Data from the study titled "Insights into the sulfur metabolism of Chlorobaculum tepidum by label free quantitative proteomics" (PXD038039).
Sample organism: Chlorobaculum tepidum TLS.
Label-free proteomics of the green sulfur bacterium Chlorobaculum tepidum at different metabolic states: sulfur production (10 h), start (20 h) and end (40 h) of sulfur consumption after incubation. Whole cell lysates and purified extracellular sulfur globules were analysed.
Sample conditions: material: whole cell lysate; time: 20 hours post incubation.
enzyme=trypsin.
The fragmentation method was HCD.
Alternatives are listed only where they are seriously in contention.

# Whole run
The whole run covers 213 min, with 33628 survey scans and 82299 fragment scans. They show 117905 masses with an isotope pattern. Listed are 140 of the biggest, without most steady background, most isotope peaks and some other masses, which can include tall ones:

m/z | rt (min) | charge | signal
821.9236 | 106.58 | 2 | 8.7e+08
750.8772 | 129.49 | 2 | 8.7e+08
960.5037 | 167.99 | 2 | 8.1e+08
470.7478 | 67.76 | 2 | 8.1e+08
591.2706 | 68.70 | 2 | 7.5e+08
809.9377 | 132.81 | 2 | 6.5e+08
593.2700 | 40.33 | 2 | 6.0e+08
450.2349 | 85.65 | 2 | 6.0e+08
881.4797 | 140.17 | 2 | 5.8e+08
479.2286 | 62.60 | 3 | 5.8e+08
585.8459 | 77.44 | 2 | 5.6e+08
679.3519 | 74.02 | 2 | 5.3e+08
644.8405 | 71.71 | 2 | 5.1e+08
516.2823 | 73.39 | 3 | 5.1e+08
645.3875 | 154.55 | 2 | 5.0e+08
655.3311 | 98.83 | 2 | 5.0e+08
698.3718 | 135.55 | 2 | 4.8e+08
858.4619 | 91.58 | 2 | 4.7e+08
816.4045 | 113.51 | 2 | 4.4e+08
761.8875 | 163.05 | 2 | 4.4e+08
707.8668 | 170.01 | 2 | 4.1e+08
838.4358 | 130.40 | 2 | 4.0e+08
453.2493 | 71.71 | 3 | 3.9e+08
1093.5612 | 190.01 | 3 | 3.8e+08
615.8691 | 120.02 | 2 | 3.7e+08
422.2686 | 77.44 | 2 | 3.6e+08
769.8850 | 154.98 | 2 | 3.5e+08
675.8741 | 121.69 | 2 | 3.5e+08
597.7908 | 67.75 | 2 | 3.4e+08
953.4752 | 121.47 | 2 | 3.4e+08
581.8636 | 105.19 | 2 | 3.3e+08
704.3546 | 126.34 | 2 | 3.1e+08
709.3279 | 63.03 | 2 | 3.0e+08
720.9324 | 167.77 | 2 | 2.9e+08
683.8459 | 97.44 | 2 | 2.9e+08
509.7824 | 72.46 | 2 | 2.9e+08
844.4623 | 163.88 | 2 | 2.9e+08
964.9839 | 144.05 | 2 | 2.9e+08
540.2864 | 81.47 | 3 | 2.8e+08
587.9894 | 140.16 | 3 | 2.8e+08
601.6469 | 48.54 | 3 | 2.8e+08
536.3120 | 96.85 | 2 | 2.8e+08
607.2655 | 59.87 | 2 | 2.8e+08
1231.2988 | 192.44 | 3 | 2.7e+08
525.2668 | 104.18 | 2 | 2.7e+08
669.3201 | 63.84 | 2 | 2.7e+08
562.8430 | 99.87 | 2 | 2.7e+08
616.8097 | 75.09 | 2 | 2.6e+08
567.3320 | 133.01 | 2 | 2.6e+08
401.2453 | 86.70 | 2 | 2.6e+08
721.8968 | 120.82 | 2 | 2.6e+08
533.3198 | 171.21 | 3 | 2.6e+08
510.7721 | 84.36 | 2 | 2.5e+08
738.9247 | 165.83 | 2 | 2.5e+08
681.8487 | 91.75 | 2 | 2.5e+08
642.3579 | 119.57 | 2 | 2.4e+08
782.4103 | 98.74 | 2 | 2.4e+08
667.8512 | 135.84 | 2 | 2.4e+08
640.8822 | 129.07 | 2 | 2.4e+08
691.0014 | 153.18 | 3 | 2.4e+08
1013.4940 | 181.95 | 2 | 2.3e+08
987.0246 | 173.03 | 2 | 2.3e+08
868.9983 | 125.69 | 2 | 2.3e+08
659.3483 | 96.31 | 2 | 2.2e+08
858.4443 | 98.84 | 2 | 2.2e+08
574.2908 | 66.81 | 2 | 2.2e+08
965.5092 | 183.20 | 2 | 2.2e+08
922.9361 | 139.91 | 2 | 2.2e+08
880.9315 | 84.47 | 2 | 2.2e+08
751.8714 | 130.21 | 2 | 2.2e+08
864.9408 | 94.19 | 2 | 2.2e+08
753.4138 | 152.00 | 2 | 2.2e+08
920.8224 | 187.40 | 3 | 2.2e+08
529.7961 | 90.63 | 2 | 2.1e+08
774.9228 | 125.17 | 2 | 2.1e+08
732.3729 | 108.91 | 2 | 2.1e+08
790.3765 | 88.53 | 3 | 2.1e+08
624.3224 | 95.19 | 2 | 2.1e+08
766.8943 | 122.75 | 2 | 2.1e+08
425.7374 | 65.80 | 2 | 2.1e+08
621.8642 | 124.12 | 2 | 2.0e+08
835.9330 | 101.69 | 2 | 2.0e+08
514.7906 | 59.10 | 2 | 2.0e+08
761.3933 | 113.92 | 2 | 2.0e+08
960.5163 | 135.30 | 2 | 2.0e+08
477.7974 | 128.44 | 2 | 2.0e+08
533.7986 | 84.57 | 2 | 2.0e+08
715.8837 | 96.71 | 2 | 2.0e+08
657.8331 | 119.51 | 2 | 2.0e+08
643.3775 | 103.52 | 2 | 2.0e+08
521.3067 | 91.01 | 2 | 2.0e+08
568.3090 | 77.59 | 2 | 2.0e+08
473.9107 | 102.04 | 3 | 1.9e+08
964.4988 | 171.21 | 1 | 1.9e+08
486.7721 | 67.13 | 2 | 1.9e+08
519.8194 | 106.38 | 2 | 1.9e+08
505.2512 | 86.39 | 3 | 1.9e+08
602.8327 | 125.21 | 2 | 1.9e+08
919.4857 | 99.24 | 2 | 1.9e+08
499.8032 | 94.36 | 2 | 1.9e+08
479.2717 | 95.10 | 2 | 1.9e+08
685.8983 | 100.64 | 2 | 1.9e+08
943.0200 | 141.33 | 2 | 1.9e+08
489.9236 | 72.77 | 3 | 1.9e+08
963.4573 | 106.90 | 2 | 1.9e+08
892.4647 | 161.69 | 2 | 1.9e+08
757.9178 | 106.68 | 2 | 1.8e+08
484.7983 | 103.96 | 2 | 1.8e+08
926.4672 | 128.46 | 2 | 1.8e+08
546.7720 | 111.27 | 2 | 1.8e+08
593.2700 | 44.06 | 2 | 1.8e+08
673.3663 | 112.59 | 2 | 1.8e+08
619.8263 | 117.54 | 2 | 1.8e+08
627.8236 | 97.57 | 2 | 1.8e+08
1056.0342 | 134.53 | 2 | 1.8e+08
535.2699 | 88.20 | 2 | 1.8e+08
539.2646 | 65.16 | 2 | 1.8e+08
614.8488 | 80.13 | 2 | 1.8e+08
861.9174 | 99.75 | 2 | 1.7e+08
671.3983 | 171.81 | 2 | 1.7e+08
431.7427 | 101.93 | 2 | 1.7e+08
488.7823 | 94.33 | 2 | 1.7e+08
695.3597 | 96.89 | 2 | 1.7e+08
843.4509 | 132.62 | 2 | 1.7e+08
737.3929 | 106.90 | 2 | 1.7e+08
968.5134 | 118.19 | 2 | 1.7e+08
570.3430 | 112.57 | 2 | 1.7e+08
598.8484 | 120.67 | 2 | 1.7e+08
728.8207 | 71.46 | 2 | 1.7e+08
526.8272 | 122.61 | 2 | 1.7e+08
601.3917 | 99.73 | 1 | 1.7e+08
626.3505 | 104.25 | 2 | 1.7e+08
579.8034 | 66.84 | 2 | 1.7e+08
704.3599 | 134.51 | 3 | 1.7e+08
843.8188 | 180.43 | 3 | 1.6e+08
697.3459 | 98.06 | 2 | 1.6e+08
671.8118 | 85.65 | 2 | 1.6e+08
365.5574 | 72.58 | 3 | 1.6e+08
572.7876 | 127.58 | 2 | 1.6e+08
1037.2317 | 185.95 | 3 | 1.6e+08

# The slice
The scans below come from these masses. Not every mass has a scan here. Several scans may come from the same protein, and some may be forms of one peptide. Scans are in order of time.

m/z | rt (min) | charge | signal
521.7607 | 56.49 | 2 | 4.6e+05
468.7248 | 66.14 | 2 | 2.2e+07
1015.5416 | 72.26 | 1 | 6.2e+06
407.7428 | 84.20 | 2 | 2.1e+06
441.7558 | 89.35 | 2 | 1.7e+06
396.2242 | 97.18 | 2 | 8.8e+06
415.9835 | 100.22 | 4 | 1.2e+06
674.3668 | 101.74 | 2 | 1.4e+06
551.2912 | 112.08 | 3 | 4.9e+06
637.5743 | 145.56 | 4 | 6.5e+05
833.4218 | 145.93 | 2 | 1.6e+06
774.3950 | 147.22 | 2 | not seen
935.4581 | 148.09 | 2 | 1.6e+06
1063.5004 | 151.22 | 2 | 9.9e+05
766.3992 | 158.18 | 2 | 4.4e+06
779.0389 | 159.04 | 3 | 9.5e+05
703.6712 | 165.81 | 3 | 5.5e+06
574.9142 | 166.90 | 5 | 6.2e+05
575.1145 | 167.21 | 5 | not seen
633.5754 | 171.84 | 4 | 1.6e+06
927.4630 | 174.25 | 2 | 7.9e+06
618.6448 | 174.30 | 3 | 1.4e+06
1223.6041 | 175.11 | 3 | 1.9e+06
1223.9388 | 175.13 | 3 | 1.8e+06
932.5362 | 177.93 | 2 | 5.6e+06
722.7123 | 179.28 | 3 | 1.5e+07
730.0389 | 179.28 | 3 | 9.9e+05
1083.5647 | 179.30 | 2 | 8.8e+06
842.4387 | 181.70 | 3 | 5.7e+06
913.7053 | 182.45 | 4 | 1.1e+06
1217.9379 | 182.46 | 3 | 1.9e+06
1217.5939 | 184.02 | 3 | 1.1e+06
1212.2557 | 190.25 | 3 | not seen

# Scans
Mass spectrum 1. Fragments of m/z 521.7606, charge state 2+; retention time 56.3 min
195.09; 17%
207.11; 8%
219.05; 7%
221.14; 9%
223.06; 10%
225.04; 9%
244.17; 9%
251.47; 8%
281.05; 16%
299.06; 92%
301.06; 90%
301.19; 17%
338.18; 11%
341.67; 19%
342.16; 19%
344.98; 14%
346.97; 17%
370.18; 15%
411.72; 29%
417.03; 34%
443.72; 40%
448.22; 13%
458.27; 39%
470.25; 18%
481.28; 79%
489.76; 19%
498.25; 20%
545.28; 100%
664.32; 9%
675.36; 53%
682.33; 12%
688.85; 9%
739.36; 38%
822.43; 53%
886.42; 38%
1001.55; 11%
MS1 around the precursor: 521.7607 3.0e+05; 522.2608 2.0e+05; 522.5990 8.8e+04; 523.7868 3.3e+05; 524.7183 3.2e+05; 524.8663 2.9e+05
ID: GVFGHPM(+15.99)GPK
Chance of being right: 99%
Source protein: Ribulose bisphosphate carboxylase-like protein (CT1772, Q8KBL4)
Peak labels:
ion	m/z
y2	244.17
y3	301.19
y4	448.22
y5	545.28
y6	682.33
y6++	341.67
y7	739.36
y7++	370.18
y8	886.42
y8++	443.72
b5	498.25
y5-CH4SO	481.28
y7-CH4SO	675.36
y7-CH4SO++	338.18
y8-CH4SO	822.43
y8-CH4SO++	411.72
a5	470.25
precursor-CH4SO++	489.76
FGH internal	342.16

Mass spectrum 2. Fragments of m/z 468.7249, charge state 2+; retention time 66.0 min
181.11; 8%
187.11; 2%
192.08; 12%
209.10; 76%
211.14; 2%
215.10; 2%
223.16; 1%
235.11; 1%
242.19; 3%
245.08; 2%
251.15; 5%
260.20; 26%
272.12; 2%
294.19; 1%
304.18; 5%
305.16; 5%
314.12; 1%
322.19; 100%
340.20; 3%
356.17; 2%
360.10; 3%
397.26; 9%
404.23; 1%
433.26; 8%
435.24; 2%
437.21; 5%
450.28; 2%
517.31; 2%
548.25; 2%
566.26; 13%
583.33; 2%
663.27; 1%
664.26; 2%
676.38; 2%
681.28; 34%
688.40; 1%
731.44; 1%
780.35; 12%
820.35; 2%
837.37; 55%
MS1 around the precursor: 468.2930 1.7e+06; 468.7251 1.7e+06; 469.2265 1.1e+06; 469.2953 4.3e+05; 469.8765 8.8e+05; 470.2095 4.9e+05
ID: VGVDEDFR
Chance of being right: 99%
Source protein: Ribulose bisphosphate carboxylase-like protein (CT1772, Q8KBL4)
Peak labels:
ion	m/z
y2	322.19
y3	437.21
y4	566.26
y5	681.28
y6	780.35
y7	837.37
y2-H2O	304.18
y2-NH3	305.16
y4-H2O	548.25
y5-H2O	663.27
y5-NH3	664.26
y7-NH3	820.35
VD-CO internal	187.11
VD internal	215.10
DE internal	245.08
GVD internal	272.12
DED internal	360.10

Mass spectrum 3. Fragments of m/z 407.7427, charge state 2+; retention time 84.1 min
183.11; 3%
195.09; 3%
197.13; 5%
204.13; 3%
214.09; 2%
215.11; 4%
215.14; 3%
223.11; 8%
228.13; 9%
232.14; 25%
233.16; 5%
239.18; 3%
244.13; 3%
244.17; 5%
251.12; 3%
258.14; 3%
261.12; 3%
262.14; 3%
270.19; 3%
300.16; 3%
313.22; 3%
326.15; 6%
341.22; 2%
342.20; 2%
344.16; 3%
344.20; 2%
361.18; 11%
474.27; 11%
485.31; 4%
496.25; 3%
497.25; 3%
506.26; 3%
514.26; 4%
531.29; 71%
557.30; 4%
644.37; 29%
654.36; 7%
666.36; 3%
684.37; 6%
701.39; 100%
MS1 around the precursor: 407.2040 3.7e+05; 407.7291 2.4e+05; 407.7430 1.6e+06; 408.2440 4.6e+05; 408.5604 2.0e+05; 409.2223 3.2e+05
ID: IGLGLEGR
Chance of being right: 99%
Source protein: Mannose-1-phosphate guanylyltransferase, putative (CT2159, Q8KAK1)
Peak labels:
ion	m/z
y2	232.14
y3	361.18
y4	474.27
y5	531.29
y6	644.37
y7	701.39
b4	341.22
y2-NH3	215.11
y3-NH3	344.16
y5-NH3	514.26
y7-NH3	684.37
y7-H2O++	342.20
a4	313.22
GLG internal	228.13
GLE internal	300.16

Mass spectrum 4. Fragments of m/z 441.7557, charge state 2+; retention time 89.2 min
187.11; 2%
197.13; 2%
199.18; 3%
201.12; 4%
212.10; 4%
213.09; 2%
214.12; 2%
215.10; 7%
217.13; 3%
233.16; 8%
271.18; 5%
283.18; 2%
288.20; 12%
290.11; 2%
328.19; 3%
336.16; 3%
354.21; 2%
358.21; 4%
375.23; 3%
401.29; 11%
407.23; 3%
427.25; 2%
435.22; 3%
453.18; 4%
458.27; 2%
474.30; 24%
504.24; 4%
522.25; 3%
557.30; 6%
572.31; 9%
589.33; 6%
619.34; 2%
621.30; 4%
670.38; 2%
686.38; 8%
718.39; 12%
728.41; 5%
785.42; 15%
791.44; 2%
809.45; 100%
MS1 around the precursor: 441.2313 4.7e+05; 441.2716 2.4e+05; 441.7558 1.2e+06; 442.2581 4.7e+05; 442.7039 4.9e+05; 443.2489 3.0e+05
ID: (-17.03)-QLEQILR
Chance of being right: 90%
Source protein: tRNA-splicing ligase RtcB (rtcB, Q8KET1)
Peak labels:
ion	m/z
y2	288.20
y3	401.29
y2-NH3	271.18
b3-H2O	336.16
a2	197.13

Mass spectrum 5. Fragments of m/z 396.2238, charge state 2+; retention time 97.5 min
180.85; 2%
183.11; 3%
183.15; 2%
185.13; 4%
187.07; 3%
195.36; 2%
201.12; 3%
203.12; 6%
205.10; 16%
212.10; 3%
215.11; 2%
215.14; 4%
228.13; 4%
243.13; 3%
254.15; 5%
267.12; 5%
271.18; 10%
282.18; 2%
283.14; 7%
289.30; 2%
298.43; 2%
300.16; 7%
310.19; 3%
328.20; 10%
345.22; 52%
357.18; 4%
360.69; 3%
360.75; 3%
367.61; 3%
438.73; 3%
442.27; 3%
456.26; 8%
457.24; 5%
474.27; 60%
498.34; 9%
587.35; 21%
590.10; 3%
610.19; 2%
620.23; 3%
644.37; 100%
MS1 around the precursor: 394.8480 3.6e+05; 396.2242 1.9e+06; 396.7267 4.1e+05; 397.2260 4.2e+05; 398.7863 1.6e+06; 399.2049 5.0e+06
ID: FGIEGLR
Chance of being right: 99%
Source protein: Ribulose bisphosphate carboxylase-like protein (CT1772, Q8KBL4)
Peak labels:
ion	m/z
y3	345.22
y4	474.27
y5	587.35
y6	644.37
b2	205.10
y2-NH3	271.18
y3-NH3	328.20
y4-H2O	456.26
y4-NH3	457.24
EG internal	187.07
IE-CO internal	215.14
IE internal	243.13
GIE internal	300.16
GIEG internal	357.18

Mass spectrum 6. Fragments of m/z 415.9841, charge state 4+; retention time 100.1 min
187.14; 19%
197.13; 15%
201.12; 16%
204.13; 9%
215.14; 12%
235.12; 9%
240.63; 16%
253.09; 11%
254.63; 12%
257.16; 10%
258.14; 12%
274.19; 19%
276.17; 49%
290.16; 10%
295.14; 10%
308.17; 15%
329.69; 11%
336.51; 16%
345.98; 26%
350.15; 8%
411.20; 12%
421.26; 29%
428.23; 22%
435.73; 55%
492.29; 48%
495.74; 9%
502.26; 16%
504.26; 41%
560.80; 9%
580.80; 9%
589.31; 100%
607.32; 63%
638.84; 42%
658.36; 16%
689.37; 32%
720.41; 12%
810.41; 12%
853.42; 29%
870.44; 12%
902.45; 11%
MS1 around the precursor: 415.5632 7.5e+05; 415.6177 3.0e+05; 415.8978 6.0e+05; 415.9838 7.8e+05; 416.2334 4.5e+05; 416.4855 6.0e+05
ID: GLITVGIHPDRPETR
Chance of being right: 99%
Source protein: Mannose-1-phosphate guanylyltransferase, putative (CT2159, Q8KAK1)
Peak labels:
ion	m/z
y2	276.17
y4	502.26
y5	658.36
y5++	329.69
y7	870.44
y7++	435.73
y8++	504.26
y8+++	336.51
y9++	560.80
y10++	589.31
y11++	638.84
y12++	689.37
y7-NH3	853.42
y8-NH3++	495.74
y10-NH3++	580.80
IT-CO internal	187.14
IT-H2O internal	197.13
TV internal	201.12
IT internal	215.14
HP internal	235.12
TVG internal	258.14
GIH internal	308.17
HPD internal	350.15
Probable second peptide in the scan: AKGNGPLDAFVR, 3+, precursor 415.56. Ions: b3 257.16, y2 274.19, y3 421.26, b5 428.23, y4 492.29, y5 607.32, y6 720.41

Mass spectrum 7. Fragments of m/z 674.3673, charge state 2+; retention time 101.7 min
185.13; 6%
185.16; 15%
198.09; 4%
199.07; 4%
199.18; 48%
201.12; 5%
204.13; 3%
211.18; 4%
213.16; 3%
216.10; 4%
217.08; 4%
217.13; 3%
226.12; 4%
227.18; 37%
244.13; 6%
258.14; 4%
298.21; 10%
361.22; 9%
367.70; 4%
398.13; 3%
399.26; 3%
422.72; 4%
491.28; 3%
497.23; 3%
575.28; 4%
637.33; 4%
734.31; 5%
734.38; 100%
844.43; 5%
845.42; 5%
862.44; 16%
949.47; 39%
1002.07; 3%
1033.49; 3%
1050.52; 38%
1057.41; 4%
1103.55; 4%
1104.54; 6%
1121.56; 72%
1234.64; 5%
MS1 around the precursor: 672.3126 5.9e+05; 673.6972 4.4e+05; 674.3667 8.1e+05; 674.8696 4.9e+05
ID: LLATSQPFESVR
Chance of being right: 99%
Source protein: tRNA-splicing ligase RtcB (rtcB, Q8KET1)
Peak labels:
ion	m/z
y3	361.22
y5	637.33
y6	734.38
y6++	367.70
y7	862.44
y8	949.47
y9	1050.52
y10	1121.56
y11	1234.64
b2	227.18
b3	298.21
b4	399.26
y7-H2O	844.43
y7-NH3	845.42
y7-H2O++	422.72
y9-NH3	1033.49
y10-H2O	1103.55
y10-NH3	1104.54
a2	199.18
LA internal	185.13
SQ-H2O internal	198.09
ES-H2O internal	199.07
SQ internal	216.10
ES internal	217.08
QP internal	226.12

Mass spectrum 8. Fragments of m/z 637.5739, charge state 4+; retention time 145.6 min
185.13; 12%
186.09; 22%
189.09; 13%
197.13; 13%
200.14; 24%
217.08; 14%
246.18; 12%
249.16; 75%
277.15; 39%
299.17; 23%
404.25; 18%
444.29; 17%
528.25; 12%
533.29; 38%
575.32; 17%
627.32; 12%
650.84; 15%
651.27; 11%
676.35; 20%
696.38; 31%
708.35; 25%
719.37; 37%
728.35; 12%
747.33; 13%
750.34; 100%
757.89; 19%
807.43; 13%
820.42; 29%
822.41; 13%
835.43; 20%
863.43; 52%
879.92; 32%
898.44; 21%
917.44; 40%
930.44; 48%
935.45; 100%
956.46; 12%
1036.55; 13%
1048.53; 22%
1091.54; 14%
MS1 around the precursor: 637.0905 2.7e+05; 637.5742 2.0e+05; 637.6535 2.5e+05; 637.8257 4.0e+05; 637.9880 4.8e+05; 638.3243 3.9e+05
ID: IYLANITDEVDSLM(+15.99)EKHDVAVR
Chance of being right: 90%
Source protein: Ribulose bisphosphate carboxylase-like protein (CT1772, Q8KBL4)
Peak labels:
ion	m/z
y4	444.29
y6	696.38
y11++	650.84
y12++	708.35
y13++	757.89
y14++	822.41
y15++	879.92
y16++	930.44
b2	277.15
b5	575.32
y9-CH4SO	1036.55
y12-CH4SO++	676.35
y16-CH4SO++	898.44
a2	249.16
LAN internal	299.17

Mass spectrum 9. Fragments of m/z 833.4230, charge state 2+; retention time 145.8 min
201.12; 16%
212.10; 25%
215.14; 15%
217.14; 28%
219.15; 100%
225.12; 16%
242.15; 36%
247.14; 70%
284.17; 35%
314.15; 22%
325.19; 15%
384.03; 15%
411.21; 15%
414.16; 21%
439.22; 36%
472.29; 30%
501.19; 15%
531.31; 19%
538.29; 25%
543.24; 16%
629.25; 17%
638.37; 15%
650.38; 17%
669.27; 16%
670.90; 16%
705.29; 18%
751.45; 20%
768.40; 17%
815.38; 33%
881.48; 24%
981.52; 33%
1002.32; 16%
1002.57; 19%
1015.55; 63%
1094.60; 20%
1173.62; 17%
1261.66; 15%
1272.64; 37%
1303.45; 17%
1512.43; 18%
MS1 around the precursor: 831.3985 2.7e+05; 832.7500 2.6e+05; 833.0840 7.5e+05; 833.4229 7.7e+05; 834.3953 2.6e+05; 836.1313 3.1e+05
ID: PGGSDSALTLQTVYEK
Chance of being right: 85%
Alternative assignments: anything else (15%)
Source protein: Ribulose bisphosphate carboxylase-like protein (CT1772, Q8KBL4)
Peak labels:
ion	m/z
y3	439.22
y4	538.29
y8	981.52
y9	1094.60
b3	212.10
b5	414.16
b6	501.19

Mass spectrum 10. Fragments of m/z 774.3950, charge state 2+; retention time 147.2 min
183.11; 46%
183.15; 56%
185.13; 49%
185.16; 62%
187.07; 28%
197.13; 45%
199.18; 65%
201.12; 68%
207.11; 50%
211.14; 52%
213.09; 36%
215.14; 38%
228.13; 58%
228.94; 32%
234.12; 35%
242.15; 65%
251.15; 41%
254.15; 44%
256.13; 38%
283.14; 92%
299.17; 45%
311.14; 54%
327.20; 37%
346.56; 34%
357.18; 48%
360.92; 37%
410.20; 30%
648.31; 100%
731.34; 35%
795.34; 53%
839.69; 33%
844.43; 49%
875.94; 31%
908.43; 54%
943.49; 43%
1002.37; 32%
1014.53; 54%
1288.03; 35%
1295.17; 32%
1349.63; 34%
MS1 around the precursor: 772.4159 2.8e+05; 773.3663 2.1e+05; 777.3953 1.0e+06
ID: LAGLDAVIM(+15.99)PGFGDR
Chance of being right: 90%
Source protein: Ribulose bisphosphate carboxylase-like protein (CT1772, Q8KBL4)
Peak labels:
ion	m/z
y6	648.31
y7	795.34
y8	908.43
b2	185.13
b3	242.15
y7-CH4SO	731.34
y8-CH4SO	844.43
y10-CH4SO	1014.53

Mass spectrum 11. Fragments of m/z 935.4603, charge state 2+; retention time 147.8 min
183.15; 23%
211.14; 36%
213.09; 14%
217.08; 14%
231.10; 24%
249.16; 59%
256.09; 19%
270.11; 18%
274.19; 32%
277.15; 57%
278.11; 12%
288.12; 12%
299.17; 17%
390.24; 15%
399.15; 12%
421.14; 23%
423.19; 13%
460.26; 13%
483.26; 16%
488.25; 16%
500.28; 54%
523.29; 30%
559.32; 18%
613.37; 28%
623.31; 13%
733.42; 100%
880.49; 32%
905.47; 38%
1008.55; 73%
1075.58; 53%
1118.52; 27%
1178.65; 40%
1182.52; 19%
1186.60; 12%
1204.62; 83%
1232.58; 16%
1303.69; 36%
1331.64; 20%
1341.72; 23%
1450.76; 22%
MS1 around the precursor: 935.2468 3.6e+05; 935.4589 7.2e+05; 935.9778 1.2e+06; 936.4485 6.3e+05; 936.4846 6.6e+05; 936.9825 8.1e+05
ID: IYLANITDEVDSLM(+15.99)EK
Chance of being right: 90%
Source protein: Ribulose bisphosphate carboxylase-like protein (CT1772, Q8KBL4)
Peak labels:
ion	m/z
y3	423.19
y5	623.31
y10	1182.52
b2	277.15
b3	390.24
y10-CH4SO	1118.52
a2	249.16
Probable second peptide in the scan: IGETEYGIGAFPIGGYVK, 2+, precursor 935.98. Ions: y5 523.29, y7 733.42, y8 880.49, y10 1008.55, y12 1178.65, y13 1341.72

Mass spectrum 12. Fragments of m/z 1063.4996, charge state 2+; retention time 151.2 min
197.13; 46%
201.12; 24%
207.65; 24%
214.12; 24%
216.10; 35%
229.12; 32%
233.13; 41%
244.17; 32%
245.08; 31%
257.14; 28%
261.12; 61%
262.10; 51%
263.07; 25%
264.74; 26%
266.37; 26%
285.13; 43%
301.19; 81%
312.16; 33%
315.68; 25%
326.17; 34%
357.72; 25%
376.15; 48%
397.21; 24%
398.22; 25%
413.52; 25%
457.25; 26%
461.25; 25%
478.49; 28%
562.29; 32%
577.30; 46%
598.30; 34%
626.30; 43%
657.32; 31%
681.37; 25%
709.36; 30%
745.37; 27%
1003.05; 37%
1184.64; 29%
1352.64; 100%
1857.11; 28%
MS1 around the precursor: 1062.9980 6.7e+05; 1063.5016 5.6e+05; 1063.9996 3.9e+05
ID: LM(+15.99)DIHFPDTYLADFEGPK selected as M+1
Chance of being right: 85%
Alternative assignments: anything else (15%)
Source protein: Ribulose bisphosphate carboxylase-like protein (CT1772, Q8KBL4)
Peak labels:
ion	m/z
y2	244.17
y3	301.19
y5	577.30
y12	1352.64
b2	261.12
b3	376.15
b5	626.30
b2-CH4SO	197.13
b3-CH4SO	312.16
b5-CH4SO	562.29
b6-CH4SO	709.36
a2	233.13
a5	598.30
IHF internal	398.22

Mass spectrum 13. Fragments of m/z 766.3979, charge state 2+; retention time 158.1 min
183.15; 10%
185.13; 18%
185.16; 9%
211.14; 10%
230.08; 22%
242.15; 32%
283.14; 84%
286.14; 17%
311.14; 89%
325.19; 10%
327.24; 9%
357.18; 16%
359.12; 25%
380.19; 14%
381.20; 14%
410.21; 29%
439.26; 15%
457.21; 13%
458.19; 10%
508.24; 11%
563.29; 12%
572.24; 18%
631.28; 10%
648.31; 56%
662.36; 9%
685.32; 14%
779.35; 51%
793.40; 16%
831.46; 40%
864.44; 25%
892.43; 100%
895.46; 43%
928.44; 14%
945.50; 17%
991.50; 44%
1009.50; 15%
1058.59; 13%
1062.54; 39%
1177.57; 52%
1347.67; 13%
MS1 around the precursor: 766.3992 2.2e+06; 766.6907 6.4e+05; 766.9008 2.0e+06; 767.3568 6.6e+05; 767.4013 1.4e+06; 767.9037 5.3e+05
Against scan 10, this peptide measures about 15.99 Da lighter. Shared peaks include scan 10's b2, b3 and y6. Moved by the same mass: that scan's y7 to 779.35, y8 to 892.43.
ID: LAGLDAVIMPGFGDR
Chance of being right: 99%
Source protein: Ribulose bisphosphate carboxylase-like protein (CT1772, Q8KBL4)
Peak labels:
ion	m/z
y6	648.31
y7	779.35
y8	892.43
y9	991.50
y10	1062.54
y11	1177.57
y13	1347.67
b2	185.13
b3	242.15
y6-NH3	631.28
GLD internal	286.14
AGLD internal	357.18
Probable second peptide in the scan: FYVLNPIIDYM(+15.99)K, 2+, precursor 766.40. Ions: b2 311.14, b3 410.21, y3 457.21, y4 572.24, y5 685.32, y7 895.46, y8 1009.50

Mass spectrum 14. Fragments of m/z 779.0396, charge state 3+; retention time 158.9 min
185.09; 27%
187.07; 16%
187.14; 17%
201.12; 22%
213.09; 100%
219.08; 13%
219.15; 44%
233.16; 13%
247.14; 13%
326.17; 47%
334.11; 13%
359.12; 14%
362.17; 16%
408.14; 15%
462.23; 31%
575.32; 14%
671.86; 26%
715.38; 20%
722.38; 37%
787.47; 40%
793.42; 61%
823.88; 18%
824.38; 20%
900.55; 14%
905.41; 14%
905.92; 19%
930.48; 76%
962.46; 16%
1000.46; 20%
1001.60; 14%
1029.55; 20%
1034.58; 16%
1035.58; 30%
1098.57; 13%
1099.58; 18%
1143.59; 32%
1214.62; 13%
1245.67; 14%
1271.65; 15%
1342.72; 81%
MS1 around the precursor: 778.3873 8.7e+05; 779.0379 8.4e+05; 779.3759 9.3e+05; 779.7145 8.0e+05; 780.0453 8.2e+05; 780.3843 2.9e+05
ID: SLPDLYEDMQNVHAFIGTER
Chance of being right: 99%
Source protein: Mannose-1-phosphate guanylyltransferase, putative (CT2159, Q8KAK1)
Peak labels:
ion	m/z
y4	462.23
y5	575.32
y6	722.38
y7	793.42
y8	930.48
y9	1029.55
y10	1143.59
y11	1271.65
y14++	823.88
y15++	905.41
b2	201.12
LPD internal	326.17
YED internal	408.14
y14++ M+1	824.38
y15++ M+1	905.92
Probable second peptide in the scan: FVDAM(+15.99)ADDLPDETIEEIIRK, 3+, precursor 779.38. Ions: b2 247.14, b3 362.17, y6 787.47, y7 900.55, y8 1001.60, y10 1245.67, y11 1342.72

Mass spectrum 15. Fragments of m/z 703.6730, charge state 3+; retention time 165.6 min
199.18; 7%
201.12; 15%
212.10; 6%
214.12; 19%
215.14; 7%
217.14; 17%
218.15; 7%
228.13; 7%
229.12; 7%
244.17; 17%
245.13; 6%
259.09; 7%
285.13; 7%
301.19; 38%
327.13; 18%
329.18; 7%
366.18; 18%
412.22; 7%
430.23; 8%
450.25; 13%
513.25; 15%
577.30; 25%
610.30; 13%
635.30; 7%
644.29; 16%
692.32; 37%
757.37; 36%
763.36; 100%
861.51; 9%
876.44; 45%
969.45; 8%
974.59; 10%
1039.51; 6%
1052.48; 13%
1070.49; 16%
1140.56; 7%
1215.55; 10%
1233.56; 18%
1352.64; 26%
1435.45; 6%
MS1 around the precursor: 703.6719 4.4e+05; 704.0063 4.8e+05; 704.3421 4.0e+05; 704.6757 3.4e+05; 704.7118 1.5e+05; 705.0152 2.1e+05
ID: LMDIHFPDTYLADFEGPK
Chance of being right: 99%
Source protein: Ribulose bisphosphate carboxylase-like protein (CT1772, Q8KBL4)
Peak labels:
ion	m/z
y2	244.17
y3	301.19
y4	430.23
y5	577.30
y6	692.32
y7	763.36
y8	876.44
y9	1039.51
y10	1140.56
y12	1352.64
b2	245.13
b5	610.30
b6	757.37
b8	969.45
b9	1070.49
b10	1233.56
y4-H2O	412.22
b9-H2O	1052.48
b10-H2O	1215.55
a2	217.14
DI-CO internal	201.12
DI internal	229.12
HF internal	285.13
DIH internal	366.18
DIHF internal	513.25

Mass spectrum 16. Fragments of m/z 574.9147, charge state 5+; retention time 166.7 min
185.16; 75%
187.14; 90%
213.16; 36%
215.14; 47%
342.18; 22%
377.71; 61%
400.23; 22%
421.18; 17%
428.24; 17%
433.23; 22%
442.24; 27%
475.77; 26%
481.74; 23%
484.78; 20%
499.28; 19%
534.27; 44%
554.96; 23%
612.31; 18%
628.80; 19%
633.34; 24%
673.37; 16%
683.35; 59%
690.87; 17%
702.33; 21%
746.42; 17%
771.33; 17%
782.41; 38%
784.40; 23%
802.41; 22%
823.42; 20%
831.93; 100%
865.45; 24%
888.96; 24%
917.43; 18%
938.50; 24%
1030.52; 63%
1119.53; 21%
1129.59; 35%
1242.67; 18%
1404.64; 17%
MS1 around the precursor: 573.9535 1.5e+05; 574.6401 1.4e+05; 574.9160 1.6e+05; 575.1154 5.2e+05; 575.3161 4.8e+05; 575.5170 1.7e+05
ID: KRDPDAVTIVLPADHLVLDEEHFLK
Chance of being right: 99%
Source protein: Mannose-1-phosphate guanylyltransferase, putative (CT2159, Q8KAK1)
Peak labels:
ion	m/z
y5	673.37
y6	802.41
y7	917.43
y8	1030.52
y9	1129.59
y10	1242.67
y14++	831.93
y14+++	554.96
b3	400.23
b5	612.31
b6	683.35
b6++	342.18
b7	782.41
b8++	442.24
b14++	746.42
y6-H2O	784.40
y14-NH3++	823.42
b8-H2O	865.45
b8-H2O++	433.23
IV-CO internal	185.16
TI-CO internal	187.14
IV internal	213.16
TI internal	215.14
PADH internal	421.18
PADHL internal	534.27
PADHLV internal	633.34

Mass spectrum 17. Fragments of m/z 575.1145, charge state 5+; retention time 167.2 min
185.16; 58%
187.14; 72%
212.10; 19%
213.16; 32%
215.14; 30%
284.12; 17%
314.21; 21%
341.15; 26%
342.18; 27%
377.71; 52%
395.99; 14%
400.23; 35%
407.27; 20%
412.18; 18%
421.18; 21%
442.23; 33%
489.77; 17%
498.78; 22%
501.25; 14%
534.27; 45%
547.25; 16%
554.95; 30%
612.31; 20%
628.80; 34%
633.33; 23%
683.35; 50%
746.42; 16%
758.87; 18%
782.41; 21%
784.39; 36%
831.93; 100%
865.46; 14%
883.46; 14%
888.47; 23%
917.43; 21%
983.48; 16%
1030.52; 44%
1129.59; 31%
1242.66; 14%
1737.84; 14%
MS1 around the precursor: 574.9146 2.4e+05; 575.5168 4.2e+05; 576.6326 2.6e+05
ID: KRDPDAVTIVLPADHLVLDEEHFLK selected as M+1
Chance of being right: 99%
Source protein: Mannose-1-phosphate guanylyltransferase, putative (CT2159, Q8KAK1)
Peak labels:
ion	m/z
y3	407.27
y7	917.43
y8	1030.52
y9	1129.59
y14++	831.93
y14+++	554.95
y15++	888.47
b3	400.23
b5	612.31
b6	683.35
b6++	342.18
b7	782.41
b8	883.46
b8++	442.23
b9++	498.78
y6-H2O	784.39
b8-H2O	865.46
b9-H2O++	489.77
IV-CO internal	185.16
TI-CO internal	187.14
IV internal	213.16
TI internal	215.14
PDA internal	284.12
VTI internal	314.21
PADH internal	421.18
PADHL internal	534.27
PADHLV internal	633.33

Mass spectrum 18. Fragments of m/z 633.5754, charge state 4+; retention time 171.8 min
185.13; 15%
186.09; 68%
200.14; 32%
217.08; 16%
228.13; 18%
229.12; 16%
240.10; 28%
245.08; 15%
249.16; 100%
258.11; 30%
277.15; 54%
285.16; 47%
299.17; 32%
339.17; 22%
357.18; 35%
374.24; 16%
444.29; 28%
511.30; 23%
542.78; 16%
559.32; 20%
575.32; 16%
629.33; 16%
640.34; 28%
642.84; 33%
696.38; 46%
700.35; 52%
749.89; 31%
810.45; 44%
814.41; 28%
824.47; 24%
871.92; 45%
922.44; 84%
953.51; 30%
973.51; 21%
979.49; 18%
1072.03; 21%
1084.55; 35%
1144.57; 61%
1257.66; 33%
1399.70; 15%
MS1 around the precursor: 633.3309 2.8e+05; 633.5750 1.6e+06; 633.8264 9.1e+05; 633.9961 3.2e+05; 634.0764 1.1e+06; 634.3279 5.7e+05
Against scan 8, this peptide measures about 15.99 Da lighter. The peaks in common include scan 8's b2, b5, y4 and y6. Shifted by that mass, divided by the ion's charge: that scan's y11++ to 642.84, y12++ to 700.35, y13++ to 749.89, y14++ to 814.41, y15++ to 871.92.
ID: IYLANITDEVDSLMEKHDVAVR
Chance of being right: 99%
Source protein: Ribulose bisphosphate carboxylase-like protein (CT1772, Q8KBL4)
Peak labels:
ion	m/z
y4	444.29
y5	559.32
y6	696.38
y7	824.47
y8	953.51
y9	1084.55
y9++	542.78
y11++	642.84
y12	1399.70
y12++	700.35
y13++	749.89
y14++	814.41
y15++	871.92
y16++	922.44
b2	277.15
b5	575.32
a2	249.16
LA internal	185.13
AN internal	186.09
NI-CO internal	200.14
TD internal	217.08
NI internal	228.13
EV internal	229.12
DE internal	245.08
LAN internal	299.17

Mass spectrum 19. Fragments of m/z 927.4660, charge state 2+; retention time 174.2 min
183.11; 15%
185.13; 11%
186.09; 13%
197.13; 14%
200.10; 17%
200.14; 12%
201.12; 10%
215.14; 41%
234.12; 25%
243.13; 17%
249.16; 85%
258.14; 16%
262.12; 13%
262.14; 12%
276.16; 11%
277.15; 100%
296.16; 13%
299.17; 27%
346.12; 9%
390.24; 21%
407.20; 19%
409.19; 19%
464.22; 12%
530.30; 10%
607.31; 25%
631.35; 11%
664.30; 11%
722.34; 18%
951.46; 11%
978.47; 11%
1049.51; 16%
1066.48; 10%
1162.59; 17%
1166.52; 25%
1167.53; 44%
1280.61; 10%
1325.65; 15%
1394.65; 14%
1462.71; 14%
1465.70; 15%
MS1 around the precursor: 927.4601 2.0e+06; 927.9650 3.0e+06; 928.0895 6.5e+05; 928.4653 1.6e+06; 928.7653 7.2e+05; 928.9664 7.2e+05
Against scan 11, this peptide measures about 15.99 Da lighter. The peaks in common include that scan's b2 and b3. Shifted by that mass: that scan's y3 to 407.20, y5 to 607.31, y10 to 1166.52.
ID: IYLANITDEVDSLMEK
Chance of being right: 90%
Source protein: Ribulose bisphosphate carboxylase-like protein (CT1772, Q8KBL4)
Peak labels:
ion	m/z
y2	276.16
y3	407.20
y5	607.31
y6	722.34
y10	1166.52
b2	277.15
b3	390.24
y2-H2O	258.14
a2	249.16
LAN internal	299.17
TDE internal	346.12
Probable second peptide in the scan: NFFLAGDYTYQHYLASMEGAALSGR, 3+, precursor 928.10. Ions: b2 262.12, b3 409.19, y7 631.35, y10 978.47, y11 1049.51, y12 1162.59, y13 1325.65, y14 1462.71

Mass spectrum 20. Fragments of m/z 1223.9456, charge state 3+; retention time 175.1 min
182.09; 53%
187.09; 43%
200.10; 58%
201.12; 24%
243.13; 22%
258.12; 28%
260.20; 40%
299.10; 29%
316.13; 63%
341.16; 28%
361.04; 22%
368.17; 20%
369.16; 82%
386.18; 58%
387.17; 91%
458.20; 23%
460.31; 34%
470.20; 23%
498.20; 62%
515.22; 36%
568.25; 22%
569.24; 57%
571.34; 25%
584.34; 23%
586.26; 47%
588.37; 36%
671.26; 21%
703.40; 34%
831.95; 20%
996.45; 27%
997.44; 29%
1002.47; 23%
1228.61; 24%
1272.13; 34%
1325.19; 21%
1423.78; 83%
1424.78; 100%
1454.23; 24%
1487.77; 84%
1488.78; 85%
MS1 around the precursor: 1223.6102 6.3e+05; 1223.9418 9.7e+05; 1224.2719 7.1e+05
ID: QAWEAIEQGISIETWAETHPELQAM(+15.99)VDQSLLK selected as M+2
Chance of being right: 80%
Alternative assignments: QAWEAIEQGISIETWAETHPELQ(+0.98)AM(+15.99)VDQSLLK selected as M+1 (5%)
Source protein: Ribulose bisphosphate carboxylase-like protein (CT1772, Q8KBL4)
Peak labels, assuming the first:
ion	m/z
y2	260.20
y4	460.31
y5	588.37
y6	703.40
y13	1487.77
b2	200.10
b3	386.18
b4	515.22
b5	586.26
y5-NH3	571.34
y13-CH4SO	1423.78
b2-H2O	182.09
b3-H2O	368.17
b3-NH3	369.16
b4-NH3	498.20
b5-H2O	568.25
b5-NH3	569.24
b9-NH3	996.45
IS internal	201.12
IE internal	243.13
AW internal	258.12
WE internal	316.13
AWE internal	387.17
AWEA internal	458.20
y13-CH4SO M+1	1424.78
y13 M+1	1488.78

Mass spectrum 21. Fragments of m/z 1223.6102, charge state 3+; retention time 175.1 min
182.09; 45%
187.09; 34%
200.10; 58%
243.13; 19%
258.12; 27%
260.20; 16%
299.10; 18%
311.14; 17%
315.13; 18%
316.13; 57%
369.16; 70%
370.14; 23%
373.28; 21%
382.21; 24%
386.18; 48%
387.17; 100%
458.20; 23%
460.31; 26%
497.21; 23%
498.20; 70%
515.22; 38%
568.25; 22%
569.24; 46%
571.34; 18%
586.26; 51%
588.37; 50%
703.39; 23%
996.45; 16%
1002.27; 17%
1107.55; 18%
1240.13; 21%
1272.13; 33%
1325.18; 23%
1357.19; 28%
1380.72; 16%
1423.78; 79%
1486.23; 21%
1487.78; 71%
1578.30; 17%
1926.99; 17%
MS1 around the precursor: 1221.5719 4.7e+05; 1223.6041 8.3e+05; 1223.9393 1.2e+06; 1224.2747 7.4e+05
ID: QAWEAIEQGISIETWAETHPELQAM(+15.99)VDQSLLK selected as M+1
Chance of being right: 85%
Alternative assignments: anything else (15%)
Source protein: Ribulose bisphosphate carboxylase-like protein (CT1772, Q8KBL4)
Peak labels:
ion	m/z
y2	260.20
y3	373.28
y4	460.31
y5	588.37
y6	703.39
y13	1487.78
b2	200.10
b3	386.18
b4	515.22
b5	586.26
y5-NH3	571.34
y13-CH4SO	1423.78
b2-H2O	182.09
b3-NH3	369.16
b4-H2O	497.21
b4-NH3	498.20
b5-H2O	568.25
b5-NH3	569.24
b9-NH3	996.45
IE internal	243.13
AW internal	258.12
EQG internal	315.13
WE internal	316.13
AWE internal	387.17
AWEA internal	458.20

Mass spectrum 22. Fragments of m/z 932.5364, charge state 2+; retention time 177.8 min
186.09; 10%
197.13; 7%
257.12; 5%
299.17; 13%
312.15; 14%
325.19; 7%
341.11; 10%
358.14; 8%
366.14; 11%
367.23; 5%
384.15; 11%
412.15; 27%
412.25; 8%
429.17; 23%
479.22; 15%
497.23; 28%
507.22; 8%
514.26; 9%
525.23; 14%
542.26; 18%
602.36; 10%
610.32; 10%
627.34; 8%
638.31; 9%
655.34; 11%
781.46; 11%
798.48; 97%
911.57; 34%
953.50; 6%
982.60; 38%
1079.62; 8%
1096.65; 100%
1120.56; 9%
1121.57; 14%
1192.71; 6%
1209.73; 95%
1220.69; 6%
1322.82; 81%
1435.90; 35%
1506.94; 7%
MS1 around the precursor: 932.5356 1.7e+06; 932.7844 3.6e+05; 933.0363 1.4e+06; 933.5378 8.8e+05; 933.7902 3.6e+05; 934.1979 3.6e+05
ID: NGAN(+0.98)ALLINALPVGLSAVR
Chance of being right: 40%
Alternative assignments: N(+0.98)GANALLINALPVGLSAVR (40%); anything else (20%)
Source protein: Ribulose bisphosphate carboxylase-like protein (CT1772, Q8KBL4), if the peptide is right
Peak labels, assuming the first:
ion	m/z
y6	602.36
y8	798.48
y9	911.57
y10	982.60
y11	1096.65
y12	1209.73
y13	1322.82
y14	1435.90
y15	1506.94
b4	358.14
b5	429.17
b6	542.26
b7	655.34
b10	953.50
y8-NH3	781.46
y11-NH3	1079.62
y12-NH3	1192.71
b4-NH3	341.11
b5-NH3	412.15
b6-NH3	525.23
b7-NH3	638.31
a6	514.26
a7	627.34
NA internal	186.09
PV internal	197.13
INA internal	299.17
LPVG internal	367.23
LINA internal	412.25

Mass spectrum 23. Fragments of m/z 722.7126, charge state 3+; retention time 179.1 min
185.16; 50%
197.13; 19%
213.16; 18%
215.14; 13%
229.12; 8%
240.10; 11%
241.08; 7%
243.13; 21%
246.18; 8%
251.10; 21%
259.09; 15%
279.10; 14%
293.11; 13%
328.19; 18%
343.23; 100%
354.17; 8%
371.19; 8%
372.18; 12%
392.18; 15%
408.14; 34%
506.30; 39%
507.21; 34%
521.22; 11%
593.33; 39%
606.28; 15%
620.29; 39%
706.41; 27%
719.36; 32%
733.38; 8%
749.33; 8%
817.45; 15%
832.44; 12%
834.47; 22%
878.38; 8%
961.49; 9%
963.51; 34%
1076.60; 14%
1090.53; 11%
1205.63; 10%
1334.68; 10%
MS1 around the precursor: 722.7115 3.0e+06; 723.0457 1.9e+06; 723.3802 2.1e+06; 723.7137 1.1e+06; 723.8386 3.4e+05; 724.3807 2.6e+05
ID: VIDYEVIEELEQLSYPVK
Chance of being right: 99%
Source protein: Ribulose bisphosphate carboxylase-like protein (CT1772, Q8KBL4)
Peak labels:
ion	m/z
y2	246.18
y3	343.23
y4	506.30
y5	593.33
y6	706.41
y7	834.47
y8	963.51
y9	1076.60
y10	1205.63
y11	1334.68
b2	213.16
b3	328.19
b5	620.29
b6	719.36
b7	832.44
b8	961.49
b9	1090.53
y7-NH3	817.45
a2	185.16
PV internal	197.13
IE-CO internal	215.14
ID internal	229.12
EE-H2O internal	241.08
IE internal	243.13
SY internal	251.10
EE internal	259.09
DY internal	279.10
YE internal	293.11
IEE-H2O internal	354.17
LEQ internal	371.19
IEE internal	372.18
IDY internal	392.18
DYE internal	408.14
DYEV internal	507.21
IDYE internal	521.22

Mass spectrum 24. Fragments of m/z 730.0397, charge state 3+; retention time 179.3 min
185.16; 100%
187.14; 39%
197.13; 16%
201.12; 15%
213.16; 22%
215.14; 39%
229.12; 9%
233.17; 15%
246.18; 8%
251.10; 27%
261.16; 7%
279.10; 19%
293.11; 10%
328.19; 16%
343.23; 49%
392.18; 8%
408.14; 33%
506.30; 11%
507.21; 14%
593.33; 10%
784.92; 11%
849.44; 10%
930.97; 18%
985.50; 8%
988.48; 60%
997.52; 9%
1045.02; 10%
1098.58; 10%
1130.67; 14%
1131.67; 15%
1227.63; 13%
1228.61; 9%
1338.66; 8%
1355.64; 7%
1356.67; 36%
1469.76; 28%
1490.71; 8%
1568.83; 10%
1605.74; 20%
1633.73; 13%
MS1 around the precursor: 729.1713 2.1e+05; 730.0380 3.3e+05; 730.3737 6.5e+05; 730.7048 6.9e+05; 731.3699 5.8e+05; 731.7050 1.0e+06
Compared with scan 23, the neutral mass is about 21.98 Da heavier. Recurring here: scan 23's b2, b3, y2, y3, y4 and y5. Moved by the same mass: scan 23's y8 to 985.50, y9 to 1098.58, y10 to 1227.63, y11 to 1356.67.
ID: VIDYEVIEELEQLSYPVK plus a sodium ion in place of a proton (+21.982 Da), site not determined
Chance of being right: 90%
Source protein: Ribulose bisphosphate carboxylase-like protein (CT1772, Q8KBL4)
Peak labels:
ion	m/z
y2	246.18
y3	343.23
y4	506.30
y5	593.33
y8	985.50
y9	1098.58
y10	1227.63
y11	1356.67
y12	1469.76
y13	1568.83
y13++	784.92
y14++	849.44
y15++	930.97
y16++	988.48
y17++	1045.02
b2	213.16
b3	328.19
y11-H2O	1338.66
a2	185.16
PV internal	197.13
LS internal	201.12
ID internal	229.12
SY internal	251.10
DY internal	279.10
YE internal	293.11
IDY internal	392.18
DYE internal	408.14
DYEV internal	507.21

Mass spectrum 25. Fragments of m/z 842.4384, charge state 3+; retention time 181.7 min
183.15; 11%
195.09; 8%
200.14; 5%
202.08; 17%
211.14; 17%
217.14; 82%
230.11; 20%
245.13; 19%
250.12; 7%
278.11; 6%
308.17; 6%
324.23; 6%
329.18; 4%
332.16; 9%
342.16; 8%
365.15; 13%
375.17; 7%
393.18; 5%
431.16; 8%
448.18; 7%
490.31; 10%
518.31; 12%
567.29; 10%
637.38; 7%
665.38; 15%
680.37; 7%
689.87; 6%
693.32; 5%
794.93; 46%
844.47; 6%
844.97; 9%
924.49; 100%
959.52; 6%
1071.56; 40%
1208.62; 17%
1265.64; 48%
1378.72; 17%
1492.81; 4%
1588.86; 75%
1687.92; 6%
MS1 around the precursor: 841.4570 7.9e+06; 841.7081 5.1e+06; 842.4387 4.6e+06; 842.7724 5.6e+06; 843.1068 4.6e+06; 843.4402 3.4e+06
ID: MLSNYTQVPLIGHFPFIASFSR
Chance of being right: 99%
Source protein: Ribulose bisphosphate carboxylase-like protein (CT1772, Q8KBL4)
Peak labels:
ion	m/z
y5	567.29
y6	680.37
y8	924.49
y9	1071.56
y10	1208.62
y11	1265.64
y12	1378.72
y12++	689.87
y14	1588.86
y14++	794.93
y15	1687.92
y15++	844.47
b2	245.13
b3	332.16
a2	217.14
PL-CO internal	183.15
GH internal	195.09
SN internal	202.08
PL internal	211.14
TQ internal	230.11
NY-CO internal	250.12
NY internal	278.11
IGH internal	308.17
PLI internal	324.23
TQV internal	329.18
GHF internal	342.16
SNY internal	365.15
YTQ-H2O internal	375.17
YTQ internal	393.18
PLIGH internal	518.31
PLIGHF internal	665.38
y15++ M+1	844.97

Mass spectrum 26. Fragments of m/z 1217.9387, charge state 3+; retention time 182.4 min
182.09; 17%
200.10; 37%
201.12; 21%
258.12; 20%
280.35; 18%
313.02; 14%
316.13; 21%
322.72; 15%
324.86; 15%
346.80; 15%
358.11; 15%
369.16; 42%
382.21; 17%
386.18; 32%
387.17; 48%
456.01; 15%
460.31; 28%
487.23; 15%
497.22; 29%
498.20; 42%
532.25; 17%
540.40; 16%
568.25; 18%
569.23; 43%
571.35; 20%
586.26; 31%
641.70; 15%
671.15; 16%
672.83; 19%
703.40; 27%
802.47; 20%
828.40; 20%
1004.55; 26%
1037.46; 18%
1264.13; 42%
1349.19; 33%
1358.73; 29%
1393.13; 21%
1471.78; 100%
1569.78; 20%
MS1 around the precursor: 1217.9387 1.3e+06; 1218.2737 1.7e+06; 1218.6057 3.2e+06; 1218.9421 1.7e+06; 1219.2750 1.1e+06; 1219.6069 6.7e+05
ID: QAWEAIEQGISIETWAETHPELQAMVDQSLLK
Chance of being right: 90%
Source protein: Ribulose bisphosphate carboxylase-like protein (CT1772, Q8KBL4)
Peak labels:
ion	m/z
y4	460.31
y6	703.40
y7	802.47
y9	1004.55
y13	1471.78
b2	200.10
b3	386.18
b5	586.26
b7	828.40
y5-NH3	571.35
b2-H2O	182.09
b3-NH3	369.16
b4-H2O	497.22
b4-NH3	498.20
b5-H2O	568.25
b5-NH3	569.23
IS internal	201.12
AW internal	258.12
WE internal	316.13
AWE internal	387.17

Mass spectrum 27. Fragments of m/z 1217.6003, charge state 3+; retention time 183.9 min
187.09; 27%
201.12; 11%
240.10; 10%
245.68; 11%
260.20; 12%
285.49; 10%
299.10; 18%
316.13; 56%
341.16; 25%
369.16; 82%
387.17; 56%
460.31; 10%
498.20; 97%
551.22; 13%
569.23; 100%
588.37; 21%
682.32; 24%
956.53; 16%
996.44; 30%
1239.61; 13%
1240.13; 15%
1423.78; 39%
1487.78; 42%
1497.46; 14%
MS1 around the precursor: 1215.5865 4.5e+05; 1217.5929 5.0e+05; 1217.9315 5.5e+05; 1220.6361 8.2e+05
ID: (-17.03)-QAWEAIEQGISIETWAETHPELQAM(+15.99)VDQSLLK
Chance of being right: 90%
Source protein: Ribulose bisphosphate carboxylase-like protein (CT1772, Q8KBL4)
Peak labels:
ion	m/z
y2	260.20
y4	460.31
y5	588.37
y13	1487.78
b3	369.16
b4	498.20
b5	569.23
b6	682.32
b9	996.44
y9-CH4SO	956.53
y13-CH4SO	1423.78
b5-H2O	551.22
a3	341.16
IS internal	201.12
WE internal	316.13
AWE internal	387.17

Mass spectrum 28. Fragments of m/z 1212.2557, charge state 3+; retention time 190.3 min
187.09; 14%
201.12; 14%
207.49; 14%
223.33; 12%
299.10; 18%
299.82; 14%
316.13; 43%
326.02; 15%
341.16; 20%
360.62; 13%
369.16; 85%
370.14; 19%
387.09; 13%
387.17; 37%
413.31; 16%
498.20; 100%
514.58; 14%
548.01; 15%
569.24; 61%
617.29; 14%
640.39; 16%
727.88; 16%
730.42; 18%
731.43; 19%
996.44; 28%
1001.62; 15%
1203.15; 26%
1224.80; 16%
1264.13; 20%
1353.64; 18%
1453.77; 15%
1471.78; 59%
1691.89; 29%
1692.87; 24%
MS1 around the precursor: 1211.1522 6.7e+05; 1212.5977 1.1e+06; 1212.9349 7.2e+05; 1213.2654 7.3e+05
Relative to scan 27, this peptide measures about 16.03 Da lighter. Recurring here: scan 27's b3, b4, b5 and b9.
ID: (-17.03)-QAWEAIEQGISIETWAETHPELQAMVDQSLLK
Chance of being right: 60%
Alternative assignments: anything else (40%)
Source protein: Ribulose bisphosphate carboxylase-like protein (CT1772, Q8KBL4), if the peptide is right
Peak labels:
ion	m/z
y13	1471.78
b3	369.16
b4	498.20
b5	569.24
b9	996.44
y13-H2O	1453.77
y13-NH3++	727.88
y15-H2O	1691.89
y15-NH3	1692.87
a3	341.16
IS internal	201.12
WE internal	316.13
AWE internal	387.17

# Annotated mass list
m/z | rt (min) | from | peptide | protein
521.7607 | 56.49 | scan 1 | GVFGHPM(+15.99)GPK | CT1772
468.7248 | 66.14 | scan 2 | VGVDEDFR | CT1772
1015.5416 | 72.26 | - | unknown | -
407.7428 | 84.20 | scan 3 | IGLGLEGR | Mannose-1-phosphate guanylyltransferase, putative (Q8KAK1)
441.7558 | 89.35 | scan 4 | (-17.03)-QLEQILR | rtcB
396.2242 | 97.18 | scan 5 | FGIEGLR | CT1772
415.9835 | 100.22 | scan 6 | GLITVGIHPDRPETR | Mannose-1-phosphate guanylyltransferase, putative (Q8KAK1)
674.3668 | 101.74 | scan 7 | LLATSQPFESVR | rtcB
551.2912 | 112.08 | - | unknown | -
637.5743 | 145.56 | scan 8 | IYLANITDEVDSLM(+15.99)EKHDVAVR | CT1772
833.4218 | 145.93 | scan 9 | PGGSDSALTLQTVYEK | CT1772
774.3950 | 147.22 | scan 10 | LAGLDAVIM(+15.99)PGFGDR | CT1772
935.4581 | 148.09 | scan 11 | IYLANITDEVDSLM(+15.99)EK | CT1772
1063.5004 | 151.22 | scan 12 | LM(+15.99)DIHFPDTYLADFEGPK selected as M+1 | CT1772
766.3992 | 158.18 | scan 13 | LAGLDAVIMPGFGDR | CT1772
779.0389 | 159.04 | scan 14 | SLPDLYEDMQNVHAFIGTER | Mannose-1-phosphate guanylyltransferase, putative (Q8KAK1)
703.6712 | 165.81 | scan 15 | LMDIHFPDTYLADFEGPK | CT1772
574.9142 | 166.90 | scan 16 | KRDPDAVTIVLPADHLVLDEEHFLK | Mannose-1-phosphate guanylyltransferase, putative (Q8KAK1)
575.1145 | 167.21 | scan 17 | KRDPDAVTIVLPADHLVLDEEHFLK selected as M+1 | Mannose-1-phosphate guanylyltransferase, putative (Q8KAK1)
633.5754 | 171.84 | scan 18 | IYLANITDEVDSLMEKHDVAVR | CT1772
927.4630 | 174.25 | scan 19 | IYLANITDEVDSLMEK | CT1772
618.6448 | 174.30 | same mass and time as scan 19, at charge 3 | IYLANITDEVDSLMEK | CT1772
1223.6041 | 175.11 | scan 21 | QAWEAIEQGISIETWAETHPELQAM(+15.99)VDQSLLK selected as M+1 | CT1772
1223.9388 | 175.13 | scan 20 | QAWEAIEQGISIETWAETHPELQAM(+15.99)VDQSLLK selected as M+2 (uncertain) | CT1772
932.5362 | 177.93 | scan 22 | NGAN(+0.98)ALLINALPVGLSAVR (only a guess) | CT1772, if the peptide is right
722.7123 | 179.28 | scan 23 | VIDYEVIEELEQLSYPVK | CT1772
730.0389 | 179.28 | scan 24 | VIDYEVIEELEQLSYPVK and a sodium ion in place of a proton (+21.982 Da), position not fixed by the fragments | CT1772
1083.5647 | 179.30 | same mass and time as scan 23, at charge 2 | VIDYEVIEELEQLSYPVK | CT1772
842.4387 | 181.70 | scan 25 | MLSNYTQVPLIGHFPFIASFSR | CT1772
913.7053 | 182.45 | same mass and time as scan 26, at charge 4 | QAWEAIEQGISIETWAETHPELQAMVDQSLLK | CT1772
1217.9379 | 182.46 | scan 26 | QAWEAIEQGISIETWAETHPELQAMVDQSLLK | CT1772
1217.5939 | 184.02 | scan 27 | (-17.03)-QAWEAIEQGISIETWAETHPELQAM(+15.99)VDQSLLK | CT1772
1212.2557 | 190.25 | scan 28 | (-17.03)-QAWEAIEQGISIETWAETHPELQAMVDQSLLK (uncertain) | CT1772, if the peptide is right

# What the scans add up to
- Scans 1, 2, 5, 8, 9, 10, 11, 12, 13, 15, 18, 19, 20, 21, 23, 24, 25, 26 and 27: 11 peptides of Ribulose bisphosphate carboxylase-like protein (CT1772, Q8KBL4). These scans cover residues 53-60, 67-84, 132-156, 234-255, 275-296, 313-327, 356-371, 384-393 and 401-432 of its 435 residues. Scans 22 and 28 may belong here too.
- Scans 3, 6, 14, 16 and 17: 4 peptides of Mannose-1-phosphate guanylyltransferase, putative (CT2159, Q8KAK1). These scans cover residues 106-130, 144-158, 229-248 and 297-304 of its 374 residues.
- Scans 4 and 7: 2 peptides of tRNA-splicing ligase RtcB (rtcB, Q8KET1). These scans cover residues 104-115 and 145-151 of its 465 residues.